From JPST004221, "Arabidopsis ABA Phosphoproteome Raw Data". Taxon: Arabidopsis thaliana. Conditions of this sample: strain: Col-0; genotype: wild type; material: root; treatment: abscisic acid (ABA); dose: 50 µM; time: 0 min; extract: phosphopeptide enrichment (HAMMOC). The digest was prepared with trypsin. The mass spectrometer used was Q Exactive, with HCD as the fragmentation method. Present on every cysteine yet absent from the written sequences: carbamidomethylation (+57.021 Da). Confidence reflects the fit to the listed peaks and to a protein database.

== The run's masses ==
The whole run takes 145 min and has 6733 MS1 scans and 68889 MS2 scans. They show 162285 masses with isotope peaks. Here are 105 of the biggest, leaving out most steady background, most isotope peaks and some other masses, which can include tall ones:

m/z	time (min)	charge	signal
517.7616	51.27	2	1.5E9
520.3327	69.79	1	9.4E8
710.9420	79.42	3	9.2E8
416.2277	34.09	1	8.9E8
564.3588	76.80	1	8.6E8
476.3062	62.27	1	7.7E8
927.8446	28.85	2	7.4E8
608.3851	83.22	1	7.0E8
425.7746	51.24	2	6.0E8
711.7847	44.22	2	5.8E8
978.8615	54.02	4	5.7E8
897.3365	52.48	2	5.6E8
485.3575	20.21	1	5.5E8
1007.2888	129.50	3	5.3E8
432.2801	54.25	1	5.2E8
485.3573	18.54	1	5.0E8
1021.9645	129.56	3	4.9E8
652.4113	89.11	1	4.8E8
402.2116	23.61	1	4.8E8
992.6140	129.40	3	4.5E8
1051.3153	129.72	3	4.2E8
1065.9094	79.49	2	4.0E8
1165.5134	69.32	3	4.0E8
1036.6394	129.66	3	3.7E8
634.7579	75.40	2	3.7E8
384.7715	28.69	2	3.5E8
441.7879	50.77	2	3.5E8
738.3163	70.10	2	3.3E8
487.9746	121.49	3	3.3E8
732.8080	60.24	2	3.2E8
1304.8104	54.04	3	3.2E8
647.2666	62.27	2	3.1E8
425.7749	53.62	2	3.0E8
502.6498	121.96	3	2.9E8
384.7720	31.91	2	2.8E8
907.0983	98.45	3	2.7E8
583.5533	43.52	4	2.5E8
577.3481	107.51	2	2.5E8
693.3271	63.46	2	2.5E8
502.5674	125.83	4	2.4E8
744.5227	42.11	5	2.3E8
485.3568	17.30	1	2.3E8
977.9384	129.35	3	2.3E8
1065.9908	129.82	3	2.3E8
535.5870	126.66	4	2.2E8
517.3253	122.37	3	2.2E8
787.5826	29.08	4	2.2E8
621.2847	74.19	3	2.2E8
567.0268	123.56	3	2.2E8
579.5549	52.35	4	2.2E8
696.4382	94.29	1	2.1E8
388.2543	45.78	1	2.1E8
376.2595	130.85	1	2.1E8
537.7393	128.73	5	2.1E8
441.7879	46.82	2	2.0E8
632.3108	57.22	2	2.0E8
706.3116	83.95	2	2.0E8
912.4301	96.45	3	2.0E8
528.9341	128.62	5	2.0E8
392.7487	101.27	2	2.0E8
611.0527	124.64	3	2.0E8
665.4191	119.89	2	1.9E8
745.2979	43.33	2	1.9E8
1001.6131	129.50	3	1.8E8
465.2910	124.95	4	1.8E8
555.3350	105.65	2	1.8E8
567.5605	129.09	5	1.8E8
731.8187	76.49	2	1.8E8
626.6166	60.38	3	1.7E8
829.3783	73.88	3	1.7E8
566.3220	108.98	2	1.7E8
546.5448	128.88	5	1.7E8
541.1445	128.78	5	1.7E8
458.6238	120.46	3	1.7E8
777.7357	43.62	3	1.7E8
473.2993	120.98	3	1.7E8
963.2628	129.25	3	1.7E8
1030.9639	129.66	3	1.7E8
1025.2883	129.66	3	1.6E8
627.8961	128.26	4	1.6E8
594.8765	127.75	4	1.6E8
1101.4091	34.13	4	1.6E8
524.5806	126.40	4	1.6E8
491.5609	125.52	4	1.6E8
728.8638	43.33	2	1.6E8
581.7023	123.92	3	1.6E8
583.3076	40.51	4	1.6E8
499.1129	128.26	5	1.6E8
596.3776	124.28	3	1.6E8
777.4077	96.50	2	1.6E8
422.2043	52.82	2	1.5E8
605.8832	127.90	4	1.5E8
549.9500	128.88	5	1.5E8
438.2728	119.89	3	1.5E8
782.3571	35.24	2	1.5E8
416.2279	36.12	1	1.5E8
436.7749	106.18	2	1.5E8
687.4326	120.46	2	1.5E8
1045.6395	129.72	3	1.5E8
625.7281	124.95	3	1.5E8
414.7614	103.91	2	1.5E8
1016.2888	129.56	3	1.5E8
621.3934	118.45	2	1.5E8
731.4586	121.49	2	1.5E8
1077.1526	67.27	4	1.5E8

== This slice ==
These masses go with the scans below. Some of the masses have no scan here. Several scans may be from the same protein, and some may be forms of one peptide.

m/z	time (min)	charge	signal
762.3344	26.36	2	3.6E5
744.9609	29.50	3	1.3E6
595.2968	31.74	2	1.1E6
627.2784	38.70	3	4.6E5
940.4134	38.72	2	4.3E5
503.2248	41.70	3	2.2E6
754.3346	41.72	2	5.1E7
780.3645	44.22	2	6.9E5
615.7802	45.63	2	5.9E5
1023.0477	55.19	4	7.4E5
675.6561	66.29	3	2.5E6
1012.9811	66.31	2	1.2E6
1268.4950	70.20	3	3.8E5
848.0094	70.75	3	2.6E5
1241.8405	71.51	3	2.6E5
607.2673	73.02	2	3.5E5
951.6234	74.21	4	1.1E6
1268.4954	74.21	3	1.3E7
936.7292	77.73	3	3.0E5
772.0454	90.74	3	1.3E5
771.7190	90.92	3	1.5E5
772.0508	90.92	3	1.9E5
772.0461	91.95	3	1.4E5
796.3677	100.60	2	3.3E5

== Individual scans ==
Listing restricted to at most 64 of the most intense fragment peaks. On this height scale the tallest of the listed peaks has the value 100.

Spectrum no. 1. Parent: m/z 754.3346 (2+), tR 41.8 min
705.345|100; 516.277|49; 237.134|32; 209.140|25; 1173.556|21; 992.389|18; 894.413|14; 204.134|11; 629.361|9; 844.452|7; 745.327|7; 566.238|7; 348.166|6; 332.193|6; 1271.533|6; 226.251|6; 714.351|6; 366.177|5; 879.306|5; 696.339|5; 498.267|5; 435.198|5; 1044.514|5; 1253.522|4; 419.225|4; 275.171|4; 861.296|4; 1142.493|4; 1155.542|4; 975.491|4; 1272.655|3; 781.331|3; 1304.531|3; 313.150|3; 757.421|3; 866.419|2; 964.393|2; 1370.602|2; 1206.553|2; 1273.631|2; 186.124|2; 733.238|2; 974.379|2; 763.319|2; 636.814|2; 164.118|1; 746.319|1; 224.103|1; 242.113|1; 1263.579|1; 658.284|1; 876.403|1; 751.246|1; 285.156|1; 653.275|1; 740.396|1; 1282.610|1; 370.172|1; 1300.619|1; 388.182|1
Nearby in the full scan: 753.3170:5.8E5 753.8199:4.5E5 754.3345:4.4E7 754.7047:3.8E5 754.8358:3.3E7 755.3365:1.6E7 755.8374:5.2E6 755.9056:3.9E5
Identified fragments: 204.13 -> y2 +GK; 275.17 -> y3 +A; 332.19 -> y4 +G; 419.23 -> y5 +S; 516.28 -> y6 +P; 629.36 -> y7 +L; 757.42 -> y8 +Q; 844.45 -> y9 +S; 975.49 -> y10 +M; 1142.49 -> y11 +S(+79.97); 1271.53 -> y12 +E; 1370.60 -> y13 +V; 237.13 -> b2 +HV; 366.18 -> b3 +E; 751.25 -> b6 +S(+79.97)MS; 879.31 -> b7 +Q; 992.39 -> b8 +L; 1304.53 -> b12; 186.12 -> y2-H2O; 498.27 -> y6-H2O; 740.40 -> y8-NH3; 1044.51 -> y11-H3PO4; 1173.56 -> y12-H3PO4; 1253.52 -> y12-H2O; 636.81 -> y13-H3PO4++; 348.17 -> b3-H2O; 435.20 -> b4-H3PO4; 566.24 -> b5-H3PO4; 653.28 -> b6-H3PO4; 733.24 -> b6-H2O; 781.33 -> b7-H3PO4; 861.30 -> b7-H2O; 894.41 -> b8-H3PO4; 974.38 -> b8-H2O; 1206.55 -> b12-H3PO4; 1263.58 -> b13-H3PO4; 209.14 -> a2; 964.39 -> a8; 705.35 -> precursor-H3PO4++; 745.33 -> precursor-H2O++; 224.10 -> int(PSG-H2O); 242.11 -> int(PSG); 313.15 -> int(PSGA); 370.17 -> int(PSGAG)
Rank 1: HVES(+79.97)MSQLPSGAGK
Reliability: high

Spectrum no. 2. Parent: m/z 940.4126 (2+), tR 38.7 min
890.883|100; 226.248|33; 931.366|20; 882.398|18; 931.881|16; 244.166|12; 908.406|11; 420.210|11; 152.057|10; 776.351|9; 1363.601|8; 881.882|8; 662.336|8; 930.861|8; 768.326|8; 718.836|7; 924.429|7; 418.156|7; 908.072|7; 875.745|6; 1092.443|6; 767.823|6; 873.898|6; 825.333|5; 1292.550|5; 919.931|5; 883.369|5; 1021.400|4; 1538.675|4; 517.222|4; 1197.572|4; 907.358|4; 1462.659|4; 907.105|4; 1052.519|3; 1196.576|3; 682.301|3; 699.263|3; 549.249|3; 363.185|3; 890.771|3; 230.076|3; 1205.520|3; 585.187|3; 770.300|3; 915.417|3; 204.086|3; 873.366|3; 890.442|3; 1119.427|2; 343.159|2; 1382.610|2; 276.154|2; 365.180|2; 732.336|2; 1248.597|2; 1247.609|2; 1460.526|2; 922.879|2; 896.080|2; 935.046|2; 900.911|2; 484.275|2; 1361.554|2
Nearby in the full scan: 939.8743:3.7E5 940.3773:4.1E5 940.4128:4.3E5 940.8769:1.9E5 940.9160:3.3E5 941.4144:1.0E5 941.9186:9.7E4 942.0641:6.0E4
Identified fragments: 244.17 -> y2 +PK; 699.26 -> y6; 770.30 -> y7 +A; 907.36 -> y8 +H; 1021.40 -> y9 +N; 1092.44 -> y10 +A; 1205.52 -> y11 +L; 1292.55 -> y12 +S; 1363.60 -> y13 +A; 682.30 -> y13++; 1462.66 -> y14 +V; 418.16 -> b4; 517.22 -> b5 +V; 1382.61 -> b14; 1538.68 -> b16-H3PO4; 931.88 -> precursor-NH3++
Rank 1: SSNEVASLANHASNSS(+79.97)PK
Reliability: fairly high
Alternatives: SSNEVASLANHASNS(+79.97)SPK (very low)
The doubt is over which residue is modified.

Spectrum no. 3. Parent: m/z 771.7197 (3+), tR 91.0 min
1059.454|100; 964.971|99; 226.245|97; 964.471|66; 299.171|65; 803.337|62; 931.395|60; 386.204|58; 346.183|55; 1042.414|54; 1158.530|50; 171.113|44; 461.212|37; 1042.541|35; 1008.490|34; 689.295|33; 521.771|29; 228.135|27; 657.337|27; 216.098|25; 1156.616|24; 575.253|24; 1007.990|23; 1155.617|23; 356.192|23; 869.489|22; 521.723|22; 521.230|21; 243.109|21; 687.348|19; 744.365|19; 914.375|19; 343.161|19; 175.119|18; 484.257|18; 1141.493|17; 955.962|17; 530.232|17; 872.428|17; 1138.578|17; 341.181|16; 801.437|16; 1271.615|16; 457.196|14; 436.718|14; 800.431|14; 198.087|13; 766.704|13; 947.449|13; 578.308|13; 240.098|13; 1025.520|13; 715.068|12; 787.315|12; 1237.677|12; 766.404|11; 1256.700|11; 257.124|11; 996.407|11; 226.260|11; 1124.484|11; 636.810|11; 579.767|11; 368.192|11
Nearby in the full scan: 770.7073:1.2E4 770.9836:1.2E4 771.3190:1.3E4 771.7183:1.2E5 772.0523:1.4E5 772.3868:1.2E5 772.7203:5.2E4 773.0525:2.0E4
Identified fragments: 175.12 -> y1 +R; 346.18 -> y3 +GN; 461.21 -> y4 +D; 575.25 -> y5 +N; 689.30 -> y6 +N; 803.34 -> y7 +N; 931.40 -> y8 +Q; 1059.45 -> y9 +Q; 530.23 -> y9++; 1158.53 -> y10 +V; 579.77 -> y10++; 1271.62 -> y11 +L; 964.47 -> y17++; 1007.99 -> y18++ +S; 171.11 -> b2 +AV; 299.17 -> b3 +Q; 386.20 -> b4 +S; 687.35 -> b7 +PGF; 800.43 -> b8 +L; 1042.54 -> b10 +NQ; 1155.62 -> b11 +L; 914.38 -> y8-NH3; 457.20 -> y8-H2O++; 521.23 -> y9-H2O++; 521.72 -> y9-NH3++; 1141.49 -> y10-NH3; 955.96 -> y17-NH3++; 368.19 -> b4-H2O; 1138.58 -> b11-NH3; 198.09 -> int(QS-H2O); 216.10 -> int(QS); 228.14 -> int(VQ); 243.11 -> int(NQ); 257.12 -> int(QQ); 356.19 -> int(LNQ); 657.34 -> int(PGFLNQ); 964.97 -> y17++ iso1; 1008.49 -> y18++ iso1; 1156.62 -> b11 iso1
Rank 1: AVQSPGFLNQLVQQNNNDGNR
Reliability: high

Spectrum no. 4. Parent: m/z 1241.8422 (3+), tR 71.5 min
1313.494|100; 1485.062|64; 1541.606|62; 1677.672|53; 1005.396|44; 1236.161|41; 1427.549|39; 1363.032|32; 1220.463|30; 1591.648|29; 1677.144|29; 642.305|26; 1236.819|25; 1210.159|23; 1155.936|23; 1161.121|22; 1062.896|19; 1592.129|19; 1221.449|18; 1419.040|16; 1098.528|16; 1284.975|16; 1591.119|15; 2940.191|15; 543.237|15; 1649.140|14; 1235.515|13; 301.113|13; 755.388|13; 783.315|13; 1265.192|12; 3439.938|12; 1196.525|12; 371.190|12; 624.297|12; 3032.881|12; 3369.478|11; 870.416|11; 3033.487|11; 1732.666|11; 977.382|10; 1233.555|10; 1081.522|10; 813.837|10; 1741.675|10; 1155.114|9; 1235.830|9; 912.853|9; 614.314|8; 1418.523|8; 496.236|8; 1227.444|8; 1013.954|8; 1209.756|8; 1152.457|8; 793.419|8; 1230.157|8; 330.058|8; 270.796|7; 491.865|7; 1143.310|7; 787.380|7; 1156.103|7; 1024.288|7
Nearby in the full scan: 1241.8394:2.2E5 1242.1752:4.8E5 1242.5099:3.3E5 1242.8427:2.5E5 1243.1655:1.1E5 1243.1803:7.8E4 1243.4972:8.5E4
Identified fragments: 783.32 -> y13++; 1005.40 -> y17++; 1062.90 -> y18++ +D; 1155.94 -> y20++ +GE; 1220.46 -> y21++ +E; 1284.98 -> y22++ +E; 1313.49 -> y23++ +G; 1363.03 -> y24++ +V; 1427.55 -> y25++ +E; 1485.06 -> y26++ +D; 1541.61 -> y27++ +L; 1591.12 -> y28++ +V; 1677.14 -> y30++ +GD; 1161.12 -> y31+++ +Q; 371.19 -> b3 +LEQ; 543.24 -> b5 +GD; 642.31 -> b6 +V; 755.39 -> b7 +L; 870.42 -> b8 +D; 1098.53 -> b10 +EV; 1677.67 -> y14-NH3; 1418.52 -> y25-H2O++; 1419.04 -> y25-NH3++; 1732.67 -> y31-NH3++; 624.30 -> b6-H2O; 1081.52 -> b10-NH3; 614.31 -> a6; 1235.83 -> precursor-H2O+++; 1236.16 -> precursor-NH3+++; 301.11 -> int(QGD)
Rank 1: LEQGDVLDEVGEEGEDGEEEEEEDRQEESSDGR
Reliability: fairly high

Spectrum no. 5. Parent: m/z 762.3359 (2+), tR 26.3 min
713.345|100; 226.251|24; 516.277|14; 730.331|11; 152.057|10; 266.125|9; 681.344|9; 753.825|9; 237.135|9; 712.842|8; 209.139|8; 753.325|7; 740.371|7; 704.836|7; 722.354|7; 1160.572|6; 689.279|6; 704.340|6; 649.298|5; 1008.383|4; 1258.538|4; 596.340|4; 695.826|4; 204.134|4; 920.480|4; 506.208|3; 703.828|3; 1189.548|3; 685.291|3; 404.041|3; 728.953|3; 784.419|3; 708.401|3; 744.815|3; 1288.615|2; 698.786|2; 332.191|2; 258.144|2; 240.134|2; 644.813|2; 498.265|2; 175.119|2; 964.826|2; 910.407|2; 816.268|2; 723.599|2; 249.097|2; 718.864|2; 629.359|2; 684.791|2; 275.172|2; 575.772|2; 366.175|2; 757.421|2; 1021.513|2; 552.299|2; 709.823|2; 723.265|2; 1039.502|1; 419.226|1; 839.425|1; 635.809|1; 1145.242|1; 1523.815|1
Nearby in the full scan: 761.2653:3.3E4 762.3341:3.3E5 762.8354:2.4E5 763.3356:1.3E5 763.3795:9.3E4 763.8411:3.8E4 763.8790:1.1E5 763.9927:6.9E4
Against scan 1, this peptide measures about 16.00 Da heavier. Shared peaks include scan 1's b3, y2, y3, y4, y5, y6, y7 and y8. Moved by the same mass: scan 1's b8 to 1008.38.
Identified fragments: 204.13 -> y2 +GK; 275.17 -> y3 +A; 332.19 -> y4 +G; 419.23 -> y5 +S; 516.28 -> y6 +P; 629.36 -> y7 +L; 757.42 -> y8 +Q; 237.14 -> b2 +HV; 366.18 -> b3 +E; 1008.38 -> b8; 689.28 -> b13++; 258.14 -> y3-NH3; 498.27 -> y6-H2O; 1189.55 -> y12-H3PO4; 1288.62 -> y13-H3PO4; 644.81 -> y13-H3PO4++; 684.79 -> y13-H2O++; 685.29 -> y13-NH3++; 910.41 -> b8-H3PO4; 209.14 -> a2; 713.35 -> precursor-H3PO4++; 730.33 -> precursor-CH4SO++; 753.33 -> precursor-H2O++; 753.83 -> precursor-NH3++
Rank 1: HVESM(+15.99)S(+79.97)QLPSGAGK
Reliability: low
Alternatives: HVES(+79.97)M(+15.99)SQLPSGAGK (low)
The doubt is over which residue is modified.

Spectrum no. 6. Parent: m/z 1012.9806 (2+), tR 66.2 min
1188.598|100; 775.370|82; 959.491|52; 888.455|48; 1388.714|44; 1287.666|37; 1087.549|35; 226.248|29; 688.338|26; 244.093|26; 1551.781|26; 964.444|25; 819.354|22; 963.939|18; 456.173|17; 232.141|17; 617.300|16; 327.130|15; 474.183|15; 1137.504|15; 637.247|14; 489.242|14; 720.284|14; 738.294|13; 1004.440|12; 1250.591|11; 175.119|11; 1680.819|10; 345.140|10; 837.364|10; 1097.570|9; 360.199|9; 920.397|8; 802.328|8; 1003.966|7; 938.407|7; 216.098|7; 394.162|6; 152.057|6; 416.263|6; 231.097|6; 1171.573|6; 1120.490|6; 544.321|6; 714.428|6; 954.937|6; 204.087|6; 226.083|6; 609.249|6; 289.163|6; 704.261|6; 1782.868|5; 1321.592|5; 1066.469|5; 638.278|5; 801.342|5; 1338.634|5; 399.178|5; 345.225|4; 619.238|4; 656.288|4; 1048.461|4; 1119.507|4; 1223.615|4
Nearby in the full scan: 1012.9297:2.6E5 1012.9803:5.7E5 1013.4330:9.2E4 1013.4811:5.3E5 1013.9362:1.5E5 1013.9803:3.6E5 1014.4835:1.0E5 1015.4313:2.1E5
Identified fragments: 175.12 -> y1 +R; 289.16 -> y2 +N; 360.20 -> y3 +A; 489.24 -> y4 +E; 617.30 -> y5 +Q; 688.34 -> y6 +A; 775.37 -> y7 +S; 888.46 -> y8 +I; 959.49 -> y9 +A; 1087.55 -> y10 +Q; 1188.60 -> y11 +T; 1287.67 -> y12 +V; 1388.71 -> y13 +T; 1551.78 -> y14 +Y; 1680.82 -> y15 +E; 244.09 -> b2 +NE; 345.14 -> b3 +T; 474.18 -> b4 +E; 637.25 -> b5 +Y; 738.29 -> b6 +T; 837.36 -> b7 +V; 938.41 -> b8 +T; 1066.47 -> b9 +Q; 1137.50 -> b10 +A; 1250.59 -> b11 +I; 1171.57 -> y11-NH3; 226.08 -> b2-H2O; 327.13 -> b3-H2O; 456.17 -> b4-H2O; 619.24 -> b5-H2O; 720.28 -> b6-H2O; 819.35 -> b7-H2O; 920.40 -> b8-H2O; 1048.46 -> b9-H2O; 1120.49 -> b10-NH3; 216.10 -> a2; 609.25 -> a5; 231.10 -> int(ET); 394.16 -> int(TEY)
Rank 1: NETEYTVTQAISAQEANR
Reliability: high

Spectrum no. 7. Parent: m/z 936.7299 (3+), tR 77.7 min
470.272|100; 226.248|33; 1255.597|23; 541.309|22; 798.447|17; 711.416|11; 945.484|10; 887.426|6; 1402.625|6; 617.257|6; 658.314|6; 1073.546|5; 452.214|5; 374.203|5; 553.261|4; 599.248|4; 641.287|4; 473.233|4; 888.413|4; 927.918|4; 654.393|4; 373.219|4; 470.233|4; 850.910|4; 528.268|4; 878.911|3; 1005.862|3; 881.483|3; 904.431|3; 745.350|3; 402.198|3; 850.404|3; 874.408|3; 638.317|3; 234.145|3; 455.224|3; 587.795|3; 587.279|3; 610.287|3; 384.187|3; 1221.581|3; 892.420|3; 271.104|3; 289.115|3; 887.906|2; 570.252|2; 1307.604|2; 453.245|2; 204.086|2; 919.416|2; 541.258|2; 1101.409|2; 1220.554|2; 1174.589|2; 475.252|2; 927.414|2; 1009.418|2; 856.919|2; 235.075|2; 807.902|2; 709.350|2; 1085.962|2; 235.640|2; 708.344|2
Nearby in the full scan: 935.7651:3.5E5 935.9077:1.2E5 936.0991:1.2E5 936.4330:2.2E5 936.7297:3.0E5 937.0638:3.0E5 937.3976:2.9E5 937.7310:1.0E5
Identified fragments: 373.22 -> y3 +PTR; 470.27 -> y4 +P; 235.64 -> y4++; 541.31 -> y5 +A; 654.39 -> y6 +L; 711.42 -> y7 +G; 798.45 -> y8 +S; 945.48 -> y9 +M(+15.99); 1073.55 -> y10 +Q; 1174.59 -> y11 +T; 587.80 -> y11++; 638.32 -> y12++ +T; 289.12 -> b4; 402.20 -> b5 +I; 473.23 -> b6 +A; 587.28 -> b7 +N; 658.31 -> b8 +A; 745.35 -> b9 +S; 892.42 -> b10 +F; 453.25 -> y4-NH3; 881.48 -> y9-CH4SO; 528.27 -> y10-H2O++; 271.10 -> b4-H2O; 384.19 -> b5-H2O; 455.22 -> b6-H2O; 570.25 -> b7-NH3; 641.29 -> b8-NH3; 874.41 -> b10-H2O; 374.20 -> a5; 235.08 -> int(M(+15.99)S)
Rank 1: GSSGIANASFS(+79.97)DDEDTTQM(+15.99)SGLAPPTR
Reliability: medium
Alternatives: GSSGIANASFSDDEDT(+79.97)TQM(+15.99)SGLAPPTR (very low)
The doubt is over which residue is modified.

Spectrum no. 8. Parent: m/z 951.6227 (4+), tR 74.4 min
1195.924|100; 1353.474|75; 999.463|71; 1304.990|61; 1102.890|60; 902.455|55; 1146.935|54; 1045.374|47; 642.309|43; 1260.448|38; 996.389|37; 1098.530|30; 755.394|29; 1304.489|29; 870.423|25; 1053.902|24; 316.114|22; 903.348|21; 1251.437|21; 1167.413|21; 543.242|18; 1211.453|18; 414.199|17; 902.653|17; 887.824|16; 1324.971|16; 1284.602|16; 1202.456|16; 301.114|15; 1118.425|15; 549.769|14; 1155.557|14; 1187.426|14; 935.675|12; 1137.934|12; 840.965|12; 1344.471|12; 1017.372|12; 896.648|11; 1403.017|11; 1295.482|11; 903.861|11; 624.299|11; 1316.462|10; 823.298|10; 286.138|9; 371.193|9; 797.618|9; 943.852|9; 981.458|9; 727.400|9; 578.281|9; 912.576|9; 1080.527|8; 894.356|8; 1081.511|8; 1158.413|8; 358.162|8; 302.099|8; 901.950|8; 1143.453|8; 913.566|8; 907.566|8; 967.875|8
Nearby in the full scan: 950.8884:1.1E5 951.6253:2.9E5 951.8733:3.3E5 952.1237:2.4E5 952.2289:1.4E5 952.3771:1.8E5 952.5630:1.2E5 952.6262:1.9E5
Compared with scan 4, this peptide measures about 79.96 Da heavier. Shared peaks include that scan's b3, b5, b6, b7, b8 and b10. Moved by the same mass, divided by the ion's charge: that scan's y13++ to 823.30, y17++ to 1045.37, y18++ to 1102.89, y20++ to 1195.92, y21++ to 1260.45.
Identified fragments: 1143.45 -> y9; 823.30 -> y13++; 887.82 -> y14++ +E; 1045.37 -> y17++ +GEE; 1102.89 -> y18++ +D; 1167.41 -> y19++ +E; 1195.92 -> y20++ +G; 797.62 -> y20+++; 1260.45 -> y21++ +E; 1324.97 -> y22++ +E; 1353.47 -> y23++ +G; 902.65 -> y23+++; 1403.02 -> y24++ +V; 935.68 -> y24+++; 371.19 -> b3 +LEQ; 543.24 -> b5 +GD; 642.31 -> b6 +V; 755.39 -> b7 +L; 870.42 -> b8 +D; 999.46 -> b9 +E; 1098.53 -> b10 +V; 1155.56 -> b11 +G; 1284.60 -> b12 +E; 903.35 -> y15-H3PO4++; 967.88 -> y16-H3PO4++; 996.39 -> y17-H3PO4++; 1053.90 -> y18-H3PO4++; 1118.43 -> y19-H3PO4++; 1158.41 -> y19-H2O++; 1146.94 -> y20-H3PO4++; 1211.45 -> y21-H3PO4++; 1251.44 -> y21-H2O++; 1316.46 -> y22-NH3++; 1304.49 -> y23-H3PO4++; 1344.47 -> y23-H2O++; 624.30 -> b6-H2O; 981.46 -> b9-H2O; 1080.53 -> b10-H2O; 1081.51 -> b10-NH3; 727.40 -> a7; 286.14 -> int(EVG); 301.11 -> int(QGD); 302.10 -> int(GED); 316.11 -> int(GEE); 358.16 -> int(LDE); 1304.99 -> y23-H3PO4++ iso1
Rank 1: LEQGDVLDEVGEEGEDGEEEEEEDRQEES(+79.97)SDGR
Reliability: low
Alternatives: LEQGDVLDEVGEEGEDGEEEEEEDRQEESS(+79.97)DGR (low)
The doubt is over which residue is modified.

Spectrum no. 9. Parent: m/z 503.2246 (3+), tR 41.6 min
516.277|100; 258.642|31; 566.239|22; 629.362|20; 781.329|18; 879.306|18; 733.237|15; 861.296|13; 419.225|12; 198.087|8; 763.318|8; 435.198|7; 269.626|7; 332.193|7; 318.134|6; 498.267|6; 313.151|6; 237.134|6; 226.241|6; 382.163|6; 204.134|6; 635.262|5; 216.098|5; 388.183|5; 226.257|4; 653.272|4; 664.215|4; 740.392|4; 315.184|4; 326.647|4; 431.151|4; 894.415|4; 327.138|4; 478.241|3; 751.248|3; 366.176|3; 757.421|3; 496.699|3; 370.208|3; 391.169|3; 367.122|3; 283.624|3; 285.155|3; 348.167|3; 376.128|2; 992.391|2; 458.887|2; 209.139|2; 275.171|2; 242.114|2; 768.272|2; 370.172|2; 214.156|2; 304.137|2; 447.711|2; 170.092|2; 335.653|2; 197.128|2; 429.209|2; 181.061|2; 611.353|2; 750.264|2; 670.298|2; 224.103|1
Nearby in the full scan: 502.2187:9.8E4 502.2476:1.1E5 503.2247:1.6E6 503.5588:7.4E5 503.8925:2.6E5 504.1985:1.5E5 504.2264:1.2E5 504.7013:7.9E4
The same neutral mass as scan 1, in a different charge state and at about the same time. Recurring here: that scan's b8, y2, y3, y4, y5, y6, y7 and y8.
Identified fragments: 204.13 -> y2 +GK; 275.17 -> y3 +A; 332.19 -> y4 +G; 419.23 -> y5 +S; 516.28 -> y6 +P; 258.64 -> y6++; 629.36 -> y7 +L; 315.18 -> y7++; 757.42 -> y8 +Q; 237.13 -> b2 +HV; 366.18 -> b3 +E; 664.22 -> b5 +S(+79.97)M; 751.25 -> b6 +S; 376.13 -> b6++; 879.31 -> b7 +Q; 992.39 -> b8 +L; 496.70 -> b8++; 498.27 -> y6-H2O; 611.35 -> y7-H2O; 740.39 -> y8-NH3; 370.21 -> y8-H2O++; 348.17 -> b3-H2O; 435.20 -> b4-H3PO4; 566.24 -> b5-H3PO4; 283.62 -> b5-H3PO4++; 653.27 -> b6-H3PO4; 733.24 -> b6-H2O; 327.14 -> b6-H3PO4++; 367.12 -> b6-H2O++; 781.33 -> b7-H3PO4; 861.30 -> b7-H2O; 391.17 -> b7-H3PO4++; 431.15 -> b7-H2O++; 894.42 -> b8-H3PO4; 447.71 -> b8-H3PO4++; 209.14 -> a2; 198.09 -> int(SQ-H2O); 216.10 -> int(SQ); 224.10 -> int(PSG-H2O); 242.11 -> int(PSG); 313.15 -> int(PSGA); 370.17 -> int(PSGAG)
Rank 1: HVES(+79.97)MSQLPSGAGK
Reliability: high

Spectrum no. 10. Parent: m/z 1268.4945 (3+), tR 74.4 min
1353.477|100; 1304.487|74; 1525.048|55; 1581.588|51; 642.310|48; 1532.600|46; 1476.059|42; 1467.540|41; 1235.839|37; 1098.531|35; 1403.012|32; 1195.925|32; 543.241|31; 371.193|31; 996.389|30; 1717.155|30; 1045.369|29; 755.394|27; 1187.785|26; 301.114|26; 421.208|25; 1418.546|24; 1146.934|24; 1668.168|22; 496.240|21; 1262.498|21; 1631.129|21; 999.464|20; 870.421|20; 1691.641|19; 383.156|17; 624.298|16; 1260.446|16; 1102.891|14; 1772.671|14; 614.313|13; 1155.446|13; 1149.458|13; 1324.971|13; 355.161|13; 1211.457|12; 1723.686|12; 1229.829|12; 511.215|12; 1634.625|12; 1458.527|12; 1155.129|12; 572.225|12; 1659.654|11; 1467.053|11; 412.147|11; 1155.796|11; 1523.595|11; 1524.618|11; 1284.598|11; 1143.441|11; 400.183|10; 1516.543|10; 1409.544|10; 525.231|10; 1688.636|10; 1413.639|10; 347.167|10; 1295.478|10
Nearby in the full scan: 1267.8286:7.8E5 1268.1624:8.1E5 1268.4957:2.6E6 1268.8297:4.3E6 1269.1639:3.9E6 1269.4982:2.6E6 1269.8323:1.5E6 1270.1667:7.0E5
Against scan 4, the neutral mass is about 79.96 Da heavier. Shared peaks include that scan's b3, b5, b6, b7, b8 and b10. Shifted by that mass, divided by the ion's charge: scan 4's y17++ to 1045.37, y18++ to 1102.89, y20++ to 1195.93, y21++ to 1260.45, y22++ to 1324.97.
Identified fragments: 347.17 -> y3 +DGR; 1143.44 -> y9; 572.23 -> y9++; 1516.54 -> y12 +EED; 1045.37 -> y17++; 1102.89 -> y18++ +D; 1195.93 -> y20++ +GE; 1260.45 -> y21++ +E; 1324.97 -> y22++ +E; 1353.48 -> y23++ +G; 1403.01 -> y24++ +V; 1467.54 -> y25++ +E; 1525.05 -> y26++ +D; 1581.59 -> y27++ +L; 1631.13 -> y28++ +V; 1688.64 -> y29++ +D; 1717.16 -> y30++ +G; 1187.79 -> y31+++ +Q; 371.19 -> b3 +LEQ; 543.24 -> b5 +GD; 642.31 -> b6 +V; 755.39 -> b7 +L; 870.42 -> b8 +D; 999.46 -> b9 +E; 1098.53 -> b10 +V; 1284.60 -> b12 +GE; 1413.64 -> b13 +E; 996.39 -> y17-H3PO4++; 1146.93 -> y20-H3PO4++; 1211.46 -> y21-H3PO4++; 1304.49 -> y23-H3PO4++; 1418.55 -> y25-H3PO4++; 1458.53 -> y25-H2O++; 1476.06 -> y26-H3PO4++; 1532.60 -> y27-H3PO4++; 1668.17 -> y30-H3PO4++; 1772.67 -> y31-NH3++; 525.23 -> b5-H2O; 624.30 -> b6-H2O; 614.31 -> a6; 1235.84 -> precursor-H3PO4+++; 1262.50 -> precursor-H2O+++; 301.11 -> int(QGD); 400.18 -> int(QGDV)
Rank 1: LEQGDVLDEVGEEGEDGEEEEEEDRQEESS(+79.97)DGR
Reliability: low
Alternatives: LEQGDVLDEVGEEGEDGEEEEEEDRQEES(+79.97)SDGR (low)
The doubt is over which residue is modified.

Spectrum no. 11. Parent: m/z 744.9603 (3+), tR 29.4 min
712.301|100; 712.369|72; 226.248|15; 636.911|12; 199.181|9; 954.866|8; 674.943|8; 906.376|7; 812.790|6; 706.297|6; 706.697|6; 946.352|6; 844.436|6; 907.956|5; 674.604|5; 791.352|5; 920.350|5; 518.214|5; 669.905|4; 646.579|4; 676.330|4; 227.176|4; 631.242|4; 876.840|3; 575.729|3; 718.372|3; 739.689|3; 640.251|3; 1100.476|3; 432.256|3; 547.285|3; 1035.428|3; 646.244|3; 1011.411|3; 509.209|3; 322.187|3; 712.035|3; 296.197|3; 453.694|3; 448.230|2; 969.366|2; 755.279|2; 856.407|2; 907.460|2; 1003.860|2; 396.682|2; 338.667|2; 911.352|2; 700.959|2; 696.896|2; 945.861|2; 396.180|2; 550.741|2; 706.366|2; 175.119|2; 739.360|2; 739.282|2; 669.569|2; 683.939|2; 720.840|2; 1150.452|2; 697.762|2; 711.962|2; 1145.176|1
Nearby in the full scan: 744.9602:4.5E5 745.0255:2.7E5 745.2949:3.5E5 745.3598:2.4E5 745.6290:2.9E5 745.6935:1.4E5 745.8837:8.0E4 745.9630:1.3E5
Identified fragments: 432.26 -> y3 +REK; 547.29 -> y4 +D; 676.33 -> y5 +E; 338.67 -> y5++; 791.35 -> y6 +D; 396.18 -> y6++; 906.38 -> y7 +D; 453.69 -> y7++; 1035.43 -> y8 +E; 518.21 -> y8++; 1150.45 -> y9 +D; 575.73 -> y9++; 640.25 -> y10++ +E; 697.76 -> y11++ +D; 755.28 -> y12++ +D; 812.79 -> y13++ +D; 876.84 -> y14++ +K; 920.35 -> y15++ +S; 1003.86 -> y16++ +S(+79.97); 669.57 -> y16+++; 227.18 -> b2 +LL; 509.21 -> y8-H2O++; 631.24 -> y10-H2O++; 911.35 -> y15-H2O++; 954.87 -> y16-H3PO4++; 1011.41 -> y17-H3PO4++; 296.20 -> b3-H3PO4; 856.41 -> b8-H3PO4; 1100.48 -> b10-H3PO4; 550.74 -> b10-H3PO4++; 199.18 -> a2; 712.30 -> precursor-H3PO4+++; 739.28 -> precursor-NH3+++
Rank 1: LLS(+79.97)SKDDDEDEDDEDREK
Reliability: medium
Alternatives: LLSS(+79.97)KDDDEDEDDEDREK (very low)
The doubt is over which residue is modified.

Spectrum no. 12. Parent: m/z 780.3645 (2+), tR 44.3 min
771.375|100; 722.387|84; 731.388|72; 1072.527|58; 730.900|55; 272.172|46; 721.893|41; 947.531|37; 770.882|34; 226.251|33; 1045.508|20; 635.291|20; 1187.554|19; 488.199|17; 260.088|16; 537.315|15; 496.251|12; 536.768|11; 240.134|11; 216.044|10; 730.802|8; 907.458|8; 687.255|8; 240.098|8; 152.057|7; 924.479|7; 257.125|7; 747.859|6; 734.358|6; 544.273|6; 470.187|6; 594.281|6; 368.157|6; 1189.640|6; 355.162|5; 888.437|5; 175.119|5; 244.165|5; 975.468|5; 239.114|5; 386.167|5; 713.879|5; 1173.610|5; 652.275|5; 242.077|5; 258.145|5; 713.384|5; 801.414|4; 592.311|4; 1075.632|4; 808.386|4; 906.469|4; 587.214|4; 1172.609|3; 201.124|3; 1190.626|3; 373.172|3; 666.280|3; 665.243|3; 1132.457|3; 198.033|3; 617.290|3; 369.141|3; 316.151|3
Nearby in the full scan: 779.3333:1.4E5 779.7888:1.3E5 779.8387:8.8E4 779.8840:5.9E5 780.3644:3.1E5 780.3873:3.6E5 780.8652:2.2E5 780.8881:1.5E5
Identified fragments: 244.17 -> y2 +PK; 544.27 -> y5 +GNE; 801.41 -> y8 +GSI; 888.44 -> y9 +S; 975.47 -> y10 +S; 1072.53 -> y11 +P; 536.77 -> y11++; 1187.55 -> y12 +D; 594.28 -> y12++; 260.09 -> b3 +DGS; 373.17 -> b4 +L; 488.20 -> b5 +D; 242.08 -> b3-H2O; 355.16 -> b4-H2O; 470.19 -> b5-H2O
Rank 1: DGSLDPSSGSIGNEPK
Reliability: high

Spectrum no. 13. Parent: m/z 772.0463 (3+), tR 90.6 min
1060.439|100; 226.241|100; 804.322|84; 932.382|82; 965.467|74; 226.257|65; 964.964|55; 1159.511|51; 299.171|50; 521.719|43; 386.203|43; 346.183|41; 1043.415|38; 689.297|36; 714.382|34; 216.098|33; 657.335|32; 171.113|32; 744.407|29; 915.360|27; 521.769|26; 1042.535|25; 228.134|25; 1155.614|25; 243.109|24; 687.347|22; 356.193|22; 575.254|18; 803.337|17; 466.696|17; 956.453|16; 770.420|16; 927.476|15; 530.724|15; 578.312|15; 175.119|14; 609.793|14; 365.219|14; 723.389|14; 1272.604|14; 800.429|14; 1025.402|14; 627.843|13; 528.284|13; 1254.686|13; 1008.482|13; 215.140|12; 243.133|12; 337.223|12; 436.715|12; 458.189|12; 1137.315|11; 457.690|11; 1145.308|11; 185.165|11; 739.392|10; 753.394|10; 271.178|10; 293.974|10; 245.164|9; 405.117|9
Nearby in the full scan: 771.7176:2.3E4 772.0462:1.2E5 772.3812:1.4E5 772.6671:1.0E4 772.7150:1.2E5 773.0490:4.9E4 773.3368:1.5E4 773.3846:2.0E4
Relative to scan 3, the neutral mass is about 0.98 Da heavier. The peaks in common include scan 3's b7, b8, b10, b11, y1, y3, y5 and y6. Shifted by that mass, divided by the ion's charge: that scan's y7 to 804.32, y8 to 932.38, y9 to 1060.44, y9++ to 530.72, y10 to 1159.51.
Identified fragments: 175.12 -> y1 +R; 346.18 -> y3 +GN; 575.25 -> y5 +ND; 689.30 -> y6 +N; 804.32 -> y7 +N(+0.98); 932.38 -> y8 +Q; 466.70 -> y8++; 1060.44 -> y9 +Q; 530.72 -> y9++; 1159.51 -> y10 +V; 1272.60 -> y11 +L; 964.96 -> y17++; 1008.48 -> y18++ +S; 171.11 -> b2 +AV; 299.17 -> b3 +Q; 386.20 -> b4 +S; 687.35 -> b7 +PGF; 800.43 -> b8 +L; 1042.54 -> b10 +NQ; 1155.61 -> b11 +L; 1254.69 -> b12 +V; 915.36 -> y8-NH3; 457.69 -> y8-H2O++; 1043.42 -> y9-NH3; 521.72 -> y9-H2O++; 956.45 -> y17-NH3++; 271.18 -> a3; 216.10 -> int(QS); 228.13 -> int(VQ); 243.11 -> int(NQ); 356.19 -> int(LNQ); 657.34 -> int(PGFLNQ); 458.19 -> y8-H2O++ iso1; 965.47 -> y17++ iso1
Rank 1: AVQSPGFLNQLVQQN(+0.98)NNDGNR
Reliability: fairly high

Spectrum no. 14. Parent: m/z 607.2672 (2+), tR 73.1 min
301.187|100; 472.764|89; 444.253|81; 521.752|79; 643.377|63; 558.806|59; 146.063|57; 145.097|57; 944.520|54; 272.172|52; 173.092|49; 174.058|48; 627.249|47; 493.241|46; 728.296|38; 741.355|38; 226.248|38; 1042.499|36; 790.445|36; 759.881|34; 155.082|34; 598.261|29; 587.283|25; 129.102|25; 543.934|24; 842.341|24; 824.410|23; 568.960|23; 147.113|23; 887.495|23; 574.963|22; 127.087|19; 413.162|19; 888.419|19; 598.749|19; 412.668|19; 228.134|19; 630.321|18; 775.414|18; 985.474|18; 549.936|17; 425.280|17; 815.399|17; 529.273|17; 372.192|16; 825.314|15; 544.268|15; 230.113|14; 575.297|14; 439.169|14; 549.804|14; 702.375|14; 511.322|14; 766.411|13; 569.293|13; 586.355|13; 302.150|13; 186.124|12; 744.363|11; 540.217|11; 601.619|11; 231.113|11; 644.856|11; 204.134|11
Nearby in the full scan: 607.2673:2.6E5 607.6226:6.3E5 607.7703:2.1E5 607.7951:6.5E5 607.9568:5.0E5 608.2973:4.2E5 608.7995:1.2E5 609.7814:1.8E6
Identified fragments: 272.17 -> y2 +PR; 439.17 -> y3 +S(+79.97); 540.22 -> y4 +T; 627.25 -> y5 +S; 728.30 -> y6 +T; 842.34 -> y7 +N; 372.19 -> b3 +(-17.03)-QFL; 587.28 -> b5 +NT; 529.27 -> y5-H3PO4; 630.32 -> y6-H3PO4; 744.36 -> y7-H3PO4; 825.31 -> y7-NH3; 412.67 -> y7-H2O++; 413.16 -> y7-NH3++; 231.11 -> a2; 598.26 -> precursor-H2O++; 598.75 -> precursor-NH3++
Rank 1: (-17.03)-QFLNTSTS(+79.97)PR
Reliability: high

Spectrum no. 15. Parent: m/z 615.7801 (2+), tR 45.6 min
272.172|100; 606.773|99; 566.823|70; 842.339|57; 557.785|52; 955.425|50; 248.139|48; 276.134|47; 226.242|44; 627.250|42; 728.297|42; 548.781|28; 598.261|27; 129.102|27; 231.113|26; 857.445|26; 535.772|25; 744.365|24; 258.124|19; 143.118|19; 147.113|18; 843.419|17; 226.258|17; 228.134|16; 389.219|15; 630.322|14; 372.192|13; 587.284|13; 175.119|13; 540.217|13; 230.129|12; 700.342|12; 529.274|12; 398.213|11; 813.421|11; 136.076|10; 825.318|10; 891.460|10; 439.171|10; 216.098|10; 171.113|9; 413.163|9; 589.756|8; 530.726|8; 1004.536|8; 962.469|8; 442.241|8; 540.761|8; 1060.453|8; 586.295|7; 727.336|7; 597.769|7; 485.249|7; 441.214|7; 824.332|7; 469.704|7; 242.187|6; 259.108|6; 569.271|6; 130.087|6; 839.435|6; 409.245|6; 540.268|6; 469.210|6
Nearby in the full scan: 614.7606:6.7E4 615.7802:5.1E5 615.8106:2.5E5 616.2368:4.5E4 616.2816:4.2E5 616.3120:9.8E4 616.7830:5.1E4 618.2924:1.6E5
Compared with scan 14, the neutral mass is about 17.03 Da heavier. Shared peaks include that scan's y2, y3, y4, y5, y6 and y7. Moved by the same mass: that scan's b3 to 389.22.
Identified fragments: 175.12 -> y1 +R; 272.17 -> y2 +P; 439.17 -> y3 +S(+79.97); 540.22 -> y4 +T; 627.25 -> y5 +S; 728.30 -> y6 +T; 842.34 -> y7 +N; 955.43 -> y8 +L; 276.13 -> b2 +QF; 389.22 -> b3 +L; 442.24 -> y4-H3PO4; 529.27 -> y5-H3PO4; 630.32 -> y6-H3PO4; 744.37 -> y7-H3PO4; 824.33 -> y7-H2O; 825.32 -> y7-NH3; 413.16 -> y7-NH3++; 857.45 -> y8-H3PO4; 469.21 -> y8-H2O++; 469.70 -> y8-NH3++; 258.12 -> b2-H2O; 259.11 -> b2-NH3; 372.19 -> b3-NH3; 485.25 -> b4-H2O; 586.30 -> b5-H2O; 587.28 -> b5-NH3; 248.14 -> a2; 606.77 -> precursor-H2O++; 216.10 -> int(NT); 228.13 -> int(LN)
Rank 1: QFLNTSTS(+79.97)PR
Reliability: high

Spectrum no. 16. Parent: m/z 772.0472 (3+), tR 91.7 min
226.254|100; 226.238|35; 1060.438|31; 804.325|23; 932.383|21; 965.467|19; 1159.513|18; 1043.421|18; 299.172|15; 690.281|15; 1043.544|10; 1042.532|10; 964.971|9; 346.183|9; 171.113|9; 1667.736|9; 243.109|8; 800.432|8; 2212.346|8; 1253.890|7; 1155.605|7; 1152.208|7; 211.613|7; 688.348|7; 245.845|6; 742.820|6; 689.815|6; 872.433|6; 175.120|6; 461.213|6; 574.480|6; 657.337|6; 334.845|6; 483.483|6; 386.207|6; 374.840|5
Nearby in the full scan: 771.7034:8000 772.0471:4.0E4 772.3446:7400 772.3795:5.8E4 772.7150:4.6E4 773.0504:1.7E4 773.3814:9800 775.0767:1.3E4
Same precursor as scan 13. A modification may sit on another residue here, which would move the fragments between the two sites. Shared peaks include that scan's b11, y1, y3, y7, y8, y9, y10 and y17++.
Identified fragments: 175.12 -> y1 +R; 346.18 -> y3 +GN; 461.21 -> y4 +D; 690.28 -> y6 +NN(+0.98); 804.33 -> y7 +N; 932.38 -> y8 +Q; 1060.44 -> y9 +Q; 1159.51 -> y10 +V; 964.97 -> y17++; 171.11 -> b2 +AV; 299.17 -> b3 +Q; 386.21 -> b4 +S; 800.43 -> b8; 1042.53 -> b10 +NQ; 1155.61 -> b11 +L; 1043.42 -> y9-NH3; 243.11 -> int(NQ); 657.34 -> int(PGFLNQ); 965.47 -> y17++ iso1; 1043.54 -> b10 iso1
Rank 1: AVQSPGFLNQLVQQNNN(+0.98)DGNR
Reliability: medium
Alternatives: AVQSPGFLNQLVQQNN(+0.98)NDGNR (very low)
The doubt is over which residue is modified.

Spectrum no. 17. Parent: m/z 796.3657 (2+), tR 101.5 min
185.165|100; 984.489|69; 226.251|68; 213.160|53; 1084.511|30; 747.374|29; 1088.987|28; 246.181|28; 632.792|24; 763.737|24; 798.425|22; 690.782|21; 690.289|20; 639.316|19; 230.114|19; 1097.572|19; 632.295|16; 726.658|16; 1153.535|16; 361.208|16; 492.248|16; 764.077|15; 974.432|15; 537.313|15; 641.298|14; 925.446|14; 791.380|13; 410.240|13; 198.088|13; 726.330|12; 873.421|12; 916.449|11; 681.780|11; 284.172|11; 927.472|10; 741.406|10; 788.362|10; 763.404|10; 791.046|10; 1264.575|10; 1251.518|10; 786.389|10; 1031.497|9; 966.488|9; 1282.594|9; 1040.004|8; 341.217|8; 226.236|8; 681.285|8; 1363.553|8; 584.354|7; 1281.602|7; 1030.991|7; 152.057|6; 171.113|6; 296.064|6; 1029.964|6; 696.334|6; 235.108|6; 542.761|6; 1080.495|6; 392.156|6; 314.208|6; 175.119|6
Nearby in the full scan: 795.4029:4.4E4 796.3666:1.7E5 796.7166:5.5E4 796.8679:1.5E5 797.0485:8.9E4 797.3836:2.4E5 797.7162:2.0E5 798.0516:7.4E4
Identified fragments: 246.18 -> y2 +VK; 361.21 -> y3 +D; 492.25 -> y4 +M; 639.32 -> y5 +F; 786.39 -> y6 +F; 873.42 -> y7 +S; 1084.51 -> y9 +PN; 542.76 -> y9++; 1251.52 -> y10 +S(+79.97); 690.29 -> y11++ +Q; 213.16 -> b2 +LV; 341.22 -> b3 +Q; 1153.54 -> y10-H3PO4; 1281.60 -> y11-H3PO4; 641.30 -> y11-H3PO4++; 681.29 -> y11-H2O++; 681.78 -> y11-NH3++; 410.24 -> b4-H3PO4; 185.17 -> a2; 747.37 -> precursor-H3PO4++; 235.11 -> int(SF); 296.06 -> int(QS(+79.97))
Rank 1: LVQS(+79.97)PNSFFMDVK
Reliability: high

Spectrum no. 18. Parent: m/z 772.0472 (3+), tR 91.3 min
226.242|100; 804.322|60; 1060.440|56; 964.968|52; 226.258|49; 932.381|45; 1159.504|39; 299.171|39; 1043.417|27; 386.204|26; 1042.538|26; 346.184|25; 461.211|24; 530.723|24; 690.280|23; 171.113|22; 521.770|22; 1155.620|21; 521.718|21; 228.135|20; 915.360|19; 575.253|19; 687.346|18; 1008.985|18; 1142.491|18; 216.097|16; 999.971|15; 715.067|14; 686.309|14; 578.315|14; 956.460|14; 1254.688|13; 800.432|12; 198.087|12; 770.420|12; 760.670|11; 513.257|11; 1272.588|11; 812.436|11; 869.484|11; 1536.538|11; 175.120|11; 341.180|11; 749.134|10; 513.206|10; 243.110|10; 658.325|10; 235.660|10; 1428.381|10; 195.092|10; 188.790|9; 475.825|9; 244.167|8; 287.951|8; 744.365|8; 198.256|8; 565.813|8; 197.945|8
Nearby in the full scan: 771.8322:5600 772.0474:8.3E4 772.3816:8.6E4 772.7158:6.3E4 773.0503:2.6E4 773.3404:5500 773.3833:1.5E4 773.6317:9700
The same precursor as scan 13. A modification may sit on another residue here, which would move the fragments between the two sites. The peaks in common include that scan's y5, y7, y8, y9, y9++, y10, y11 and y17++.
Identified fragments: 175.12 -> y1 +R; 346.18 -> y3 +GN; 461.21 -> y4 +D; 575.25 -> y5 +N; 690.28 -> y6 +N(+0.98); 804.32 -> y7 +N; 932.38 -> y8 +Q; 1060.44 -> y9 +Q; 530.72 -> y9++; 1159.50 -> y10 +V; 1272.59 -> y11 +L; 964.97 -> y17++; 171.11 -> b2 +AV; 299.17 -> b3 +Q; 386.20 -> b4 +S; 687.35 -> b7 +PGF; 800.43 -> b8 +L; 1042.54 -> b10 +NQ; 1155.62 -> b11 +L; 1254.69 -> b12 +V; 915.36 -> y8-NH3; 1043.42 -> y9-NH3; 521.72 -> y9-H2O++; 1142.49 -> y10-NH3; 956.46 -> y17-NH3++; 999.97 -> y18-NH3++; 198.09 -> int(QS-H2O); 216.10 -> int(QS); 228.14 -> int(VQ); 243.11 -> int(NQ)
Rank 1: AVQSPGFLNQLVQQNN(+0.98)NDGNR
Reliability: fairly high

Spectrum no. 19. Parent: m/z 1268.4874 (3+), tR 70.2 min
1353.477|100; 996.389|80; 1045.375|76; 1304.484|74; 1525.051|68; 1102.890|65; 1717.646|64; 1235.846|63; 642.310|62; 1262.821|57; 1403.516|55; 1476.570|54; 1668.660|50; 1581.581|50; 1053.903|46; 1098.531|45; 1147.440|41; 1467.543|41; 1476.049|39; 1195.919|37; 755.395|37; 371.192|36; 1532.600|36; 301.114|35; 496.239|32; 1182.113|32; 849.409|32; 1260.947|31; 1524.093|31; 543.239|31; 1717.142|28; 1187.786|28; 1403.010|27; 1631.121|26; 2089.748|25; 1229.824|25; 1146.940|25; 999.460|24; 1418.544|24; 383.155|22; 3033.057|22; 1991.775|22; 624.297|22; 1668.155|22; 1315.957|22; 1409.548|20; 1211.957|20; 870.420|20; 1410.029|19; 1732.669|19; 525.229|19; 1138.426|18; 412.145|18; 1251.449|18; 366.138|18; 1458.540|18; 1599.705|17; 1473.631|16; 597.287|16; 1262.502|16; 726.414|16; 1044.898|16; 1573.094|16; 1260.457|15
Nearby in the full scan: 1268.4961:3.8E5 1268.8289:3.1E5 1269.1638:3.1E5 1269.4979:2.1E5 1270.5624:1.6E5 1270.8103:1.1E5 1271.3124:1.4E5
Identified fragments: 2089.75 -> y17; 1045.38 -> y17++; 1102.89 -> y18++ +D; 1195.92 -> y20++ +GE; 1260.46 -> y21++ +E; 1353.48 -> y23++ +GE; 1403.01 -> y24++ +V; 1467.54 -> y25++ +E; 1525.05 -> y26++ +D; 1581.58 -> y27++ +L; 1631.12 -> y28++ +V; 1717.14 -> y30++ +GD; 1187.79 -> y31+++ +Q; 371.19 -> b3 +LEQ; 543.24 -> b5 +GD; 642.31 -> b6 +V; 755.40 -> b7 +L; 870.42 -> b8 +D; 999.46 -> b9 +E; 1098.53 -> b10 +V; 1599.71 -> b15; 1991.78 -> y17-H3PO4; 996.39 -> y17-H3PO4++; 1053.90 -> y18-H3PO4++; 1146.94 -> y20-H3PO4++; 1251.45 -> y21-H2O++; 1315.96 -> y22-H2O++; 1304.48 -> y23-H3PO4++; 1418.54 -> y25-H3PO4++; 1458.54 -> y25-H2O++; 1476.05 -> y26-H3PO4++; 1532.60 -> y27-H3PO4++; 1668.16 -> y30-H3PO4++; 525.23 -> b5-H2O; 624.30 -> b6-H2O; 1235.85 -> precursor-H3PO4+++; 1262.50 -> precursor-H2O+++; 1262.82 -> precursor-NH3+++; 301.11 -> int(QGD); 1147.44 -> y20-H3PO4++ iso1; 1403.52 -> y24++ iso1; 1668.66 -> y30-H3PO4++ iso1; 1717.65 -> y30++ iso1
Rank 1: LEQGDVLDEVGEEGEDGEEEEEEDRQEESS(+79.97)DGR
Reliability: low
Alternatives: LEQGDVLDEVGEEGEDGEEEEEEDRQEES(+79.97)SDGR (low)
The doubt is over which residue is modified.

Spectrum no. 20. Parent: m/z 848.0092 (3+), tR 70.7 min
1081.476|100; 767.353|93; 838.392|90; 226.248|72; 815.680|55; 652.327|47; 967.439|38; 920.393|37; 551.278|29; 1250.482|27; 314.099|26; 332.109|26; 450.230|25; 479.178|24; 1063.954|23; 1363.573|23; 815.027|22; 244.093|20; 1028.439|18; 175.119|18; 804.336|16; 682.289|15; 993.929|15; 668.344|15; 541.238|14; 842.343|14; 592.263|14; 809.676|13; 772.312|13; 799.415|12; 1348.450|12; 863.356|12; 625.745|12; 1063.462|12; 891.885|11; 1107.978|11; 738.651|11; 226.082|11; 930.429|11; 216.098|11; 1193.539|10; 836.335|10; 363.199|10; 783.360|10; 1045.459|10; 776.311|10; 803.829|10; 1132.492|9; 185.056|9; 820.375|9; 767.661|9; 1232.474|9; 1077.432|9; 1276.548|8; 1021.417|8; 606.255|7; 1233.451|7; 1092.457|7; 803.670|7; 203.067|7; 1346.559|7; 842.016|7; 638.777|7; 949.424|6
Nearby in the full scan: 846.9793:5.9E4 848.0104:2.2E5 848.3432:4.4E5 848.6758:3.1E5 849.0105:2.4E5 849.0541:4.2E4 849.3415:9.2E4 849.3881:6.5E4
Identified fragments: 175.12 -> y1 +R; 363.20 -> y3 +TS; 450.23 -> y4 +S; 551.28 -> y5 +T; 652.33 -> y6 +T; 767.35 -> y7 +D; 838.39 -> y8 +A; 967.44 -> y9 +E; 1081.48 -> y10 +N; 541.24 -> y10++; 203.07 -> b2 +DS; 332.11 -> b3 +E; 479.18 -> b4 +F; 592.26 -> b5 +L; 1348.45 -> b12; 820.38 -> y8-H2O; 949.42 -> y9-H2O; 1063.46 -> y10-H2O; 185.06 -> b2-H2O; 314.10 -> b3-H2O; 776.31 -> b7-H3PO4; 1021.42 -> b10-H3PO4; 1250.48 -> b12-H3PO4; 1363.57 -> b13-H3PO4; 216.10 -> int(TN); 226.08 -> int(NE-H2O); 244.09 -> int(NE)
Rank 1: DSEFLS(+79.97)DSGTNDINEADTTSTSR
Reliability: low
Alternatives: DSEFLSDS(+79.97)GTNDINEADTTSTSR (very low); DSEFLSDSGT(+79.97)NDINEADTTSTSR (very low)
The doubt is over which residue is modified.

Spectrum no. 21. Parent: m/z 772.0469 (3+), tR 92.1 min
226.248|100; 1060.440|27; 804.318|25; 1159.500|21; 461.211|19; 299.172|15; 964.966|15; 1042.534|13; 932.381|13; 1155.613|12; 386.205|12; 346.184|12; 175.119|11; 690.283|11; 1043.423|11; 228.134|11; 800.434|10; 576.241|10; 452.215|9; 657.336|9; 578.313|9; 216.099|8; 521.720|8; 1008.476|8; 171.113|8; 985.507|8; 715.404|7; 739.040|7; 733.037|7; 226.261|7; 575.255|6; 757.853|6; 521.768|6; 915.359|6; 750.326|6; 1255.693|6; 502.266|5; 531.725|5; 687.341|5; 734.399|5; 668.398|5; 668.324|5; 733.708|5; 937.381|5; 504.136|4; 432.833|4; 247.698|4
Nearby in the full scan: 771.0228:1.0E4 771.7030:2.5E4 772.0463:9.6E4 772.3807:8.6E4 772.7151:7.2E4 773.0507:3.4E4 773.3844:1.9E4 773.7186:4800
The same precursor as scan 18. A modification may sit on another residue here, which would move the fragments between the two sites. Recurring here: that scan's y3, y4, y6, y7, y8, y9, y10 and y17++.
Identified fragments: 175.12 -> y1 +R; 346.18 -> y3 +GN; 461.21 -> y4 +D; 576.24 -> y5 +N(+0.98); 690.28 -> y6 +N; 804.32 -> y7 +N; 932.38 -> y8 +Q; 1060.44 -> y9 +Q; 1159.50 -> y10 +V; 757.85 -> y13++ +NQL; 964.97 -> y17++; 1008.48 -> y18++ +S; 171.11 -> b2 +AV; 299.17 -> b3 +Q; 386.21 -> b4 +S; 687.34 -> b7 +PGF; 800.43 -> b8 +L; 1042.53 -> b10 +NQ; 1155.61 -> b11 +L; 915.36 -> y8-NH3; 1043.42 -> y9-NH3; 521.72 -> y9-H2O++; 216.10 -> int(QS); 228.13 -> int(VQ); 657.34 -> int(PGFLNQ)
Rank 1: AVQSPGFLNQLVQQNNN(+0.98)DGNR
Reliability: low
Alternatives: AVQSPGFLNQLVQQNN(+0.98)NDGNR (low)
The doubt is over which residue is modified.

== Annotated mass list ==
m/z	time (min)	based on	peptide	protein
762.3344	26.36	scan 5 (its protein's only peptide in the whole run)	HVESM(+15.99)S(+79.97)QLPSGAGK (site uncertain)	ACS (rests on one peptide)
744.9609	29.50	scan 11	LLS(+79.97)SKDDDEDEDDEDREK (site uncertain)	MRE11
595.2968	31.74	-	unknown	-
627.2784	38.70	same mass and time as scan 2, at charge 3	SSNEVASLANHASNSS(+79.97)PK (site uncertain)	Transducin family protein / WD-40 repeat family protein (F4IJ68)
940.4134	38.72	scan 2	SSNEVASLANHASNSS(+79.97)PK (site uncertain)	Transducin family protein / WD-40 repeat family protein (F4IJ68)
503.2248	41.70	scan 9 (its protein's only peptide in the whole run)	HVES(+79.97)MSQLPSGAGK	ACS (rests on one peptide)
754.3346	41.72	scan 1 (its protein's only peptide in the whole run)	HVES(+79.97)MSQLPSGAGK	ACS (rests on one peptide)
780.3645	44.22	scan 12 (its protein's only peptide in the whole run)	DGSLDPSSGSIGNEPK	HSP70-16 (rests on one peptide)
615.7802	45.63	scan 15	QFLNTSTS(+79.97)PR	HSFA1B
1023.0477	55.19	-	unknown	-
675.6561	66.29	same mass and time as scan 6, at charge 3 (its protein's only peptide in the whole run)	NETEYTVTQAISAQEANR	RHD3 (rests on one peptide)
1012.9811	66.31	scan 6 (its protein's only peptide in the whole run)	NETEYTVTQAISAQEANR	RHD3 (rests on one peptide)
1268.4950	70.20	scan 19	LEQGDVLDEVGEEGEDGEEEEEEDRQEESS(+79.97)DGR (site uncertain)	At1g79990
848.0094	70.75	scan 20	DSEFLS(+79.97)DSGTNDINEADTTSTSR (site uncertain)	Transducin family protein / WD-40 repeat family protein (F4IJ68)
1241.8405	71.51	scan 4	LEQGDVLDEVGEEGEDGEEEEEEDRQEESSDGR	At1g79990
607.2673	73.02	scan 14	(-17.03)-QFLNTSTS(+79.97)PR	HSFA1B
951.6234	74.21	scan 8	LEQGDVLDEVGEEGEDGEEEEEEDRQEES(+79.97)SDGR (site uncertain)	At1g79990
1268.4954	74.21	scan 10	LEQGDVLDEVGEEGEDGEEEEEEDRQEESS(+79.97)DGR (site uncertain)	At1g79990
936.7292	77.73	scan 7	GSSGIANASFS(+79.97)DDEDTTQM(+15.99)SGLAPPTR (site uncertain)	MRE11
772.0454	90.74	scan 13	AVQSPGFLNQLVQQN(+0.98)NNDGNR	HSFA1B
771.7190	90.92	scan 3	AVQSPGFLNQLVQQNNNDGNR	HSFA1B
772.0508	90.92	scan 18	AVQSPGFLNQLVQQNN(+0.98)NDGNR	HSFA1B
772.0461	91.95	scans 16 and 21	AVQSPGFLNQLVQQNNN(+0.98)DGNR (site uncertain)	HSFA1B
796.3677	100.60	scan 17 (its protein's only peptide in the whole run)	LVQS(+79.97)PNSFFMDVK	RPS27A (or a close relative) (rests on one peptide)

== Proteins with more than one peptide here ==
- Scans 2 and 20: 2 peptides of Transducin family protein / WD-40 repeat family protein (At2g46560, F4IJ68). These scans cover residues 942-964 and 2008-2025 of its 2513 residues.
- Scans 3, 13, 14, 15, 16, 18 and 21: 2 peptides of Heat stress transcription factor A-1b (HSFA1B, O81821). These scans cover residues 203-223 and 271-280 of its 481 residues.
- Scans 7 and 11: 2 peptides of Double-strand break repair protein MRE11 (MRE11, Q9XGM2). These scans cover residues 528-554 and 685-702 of its 720 residues.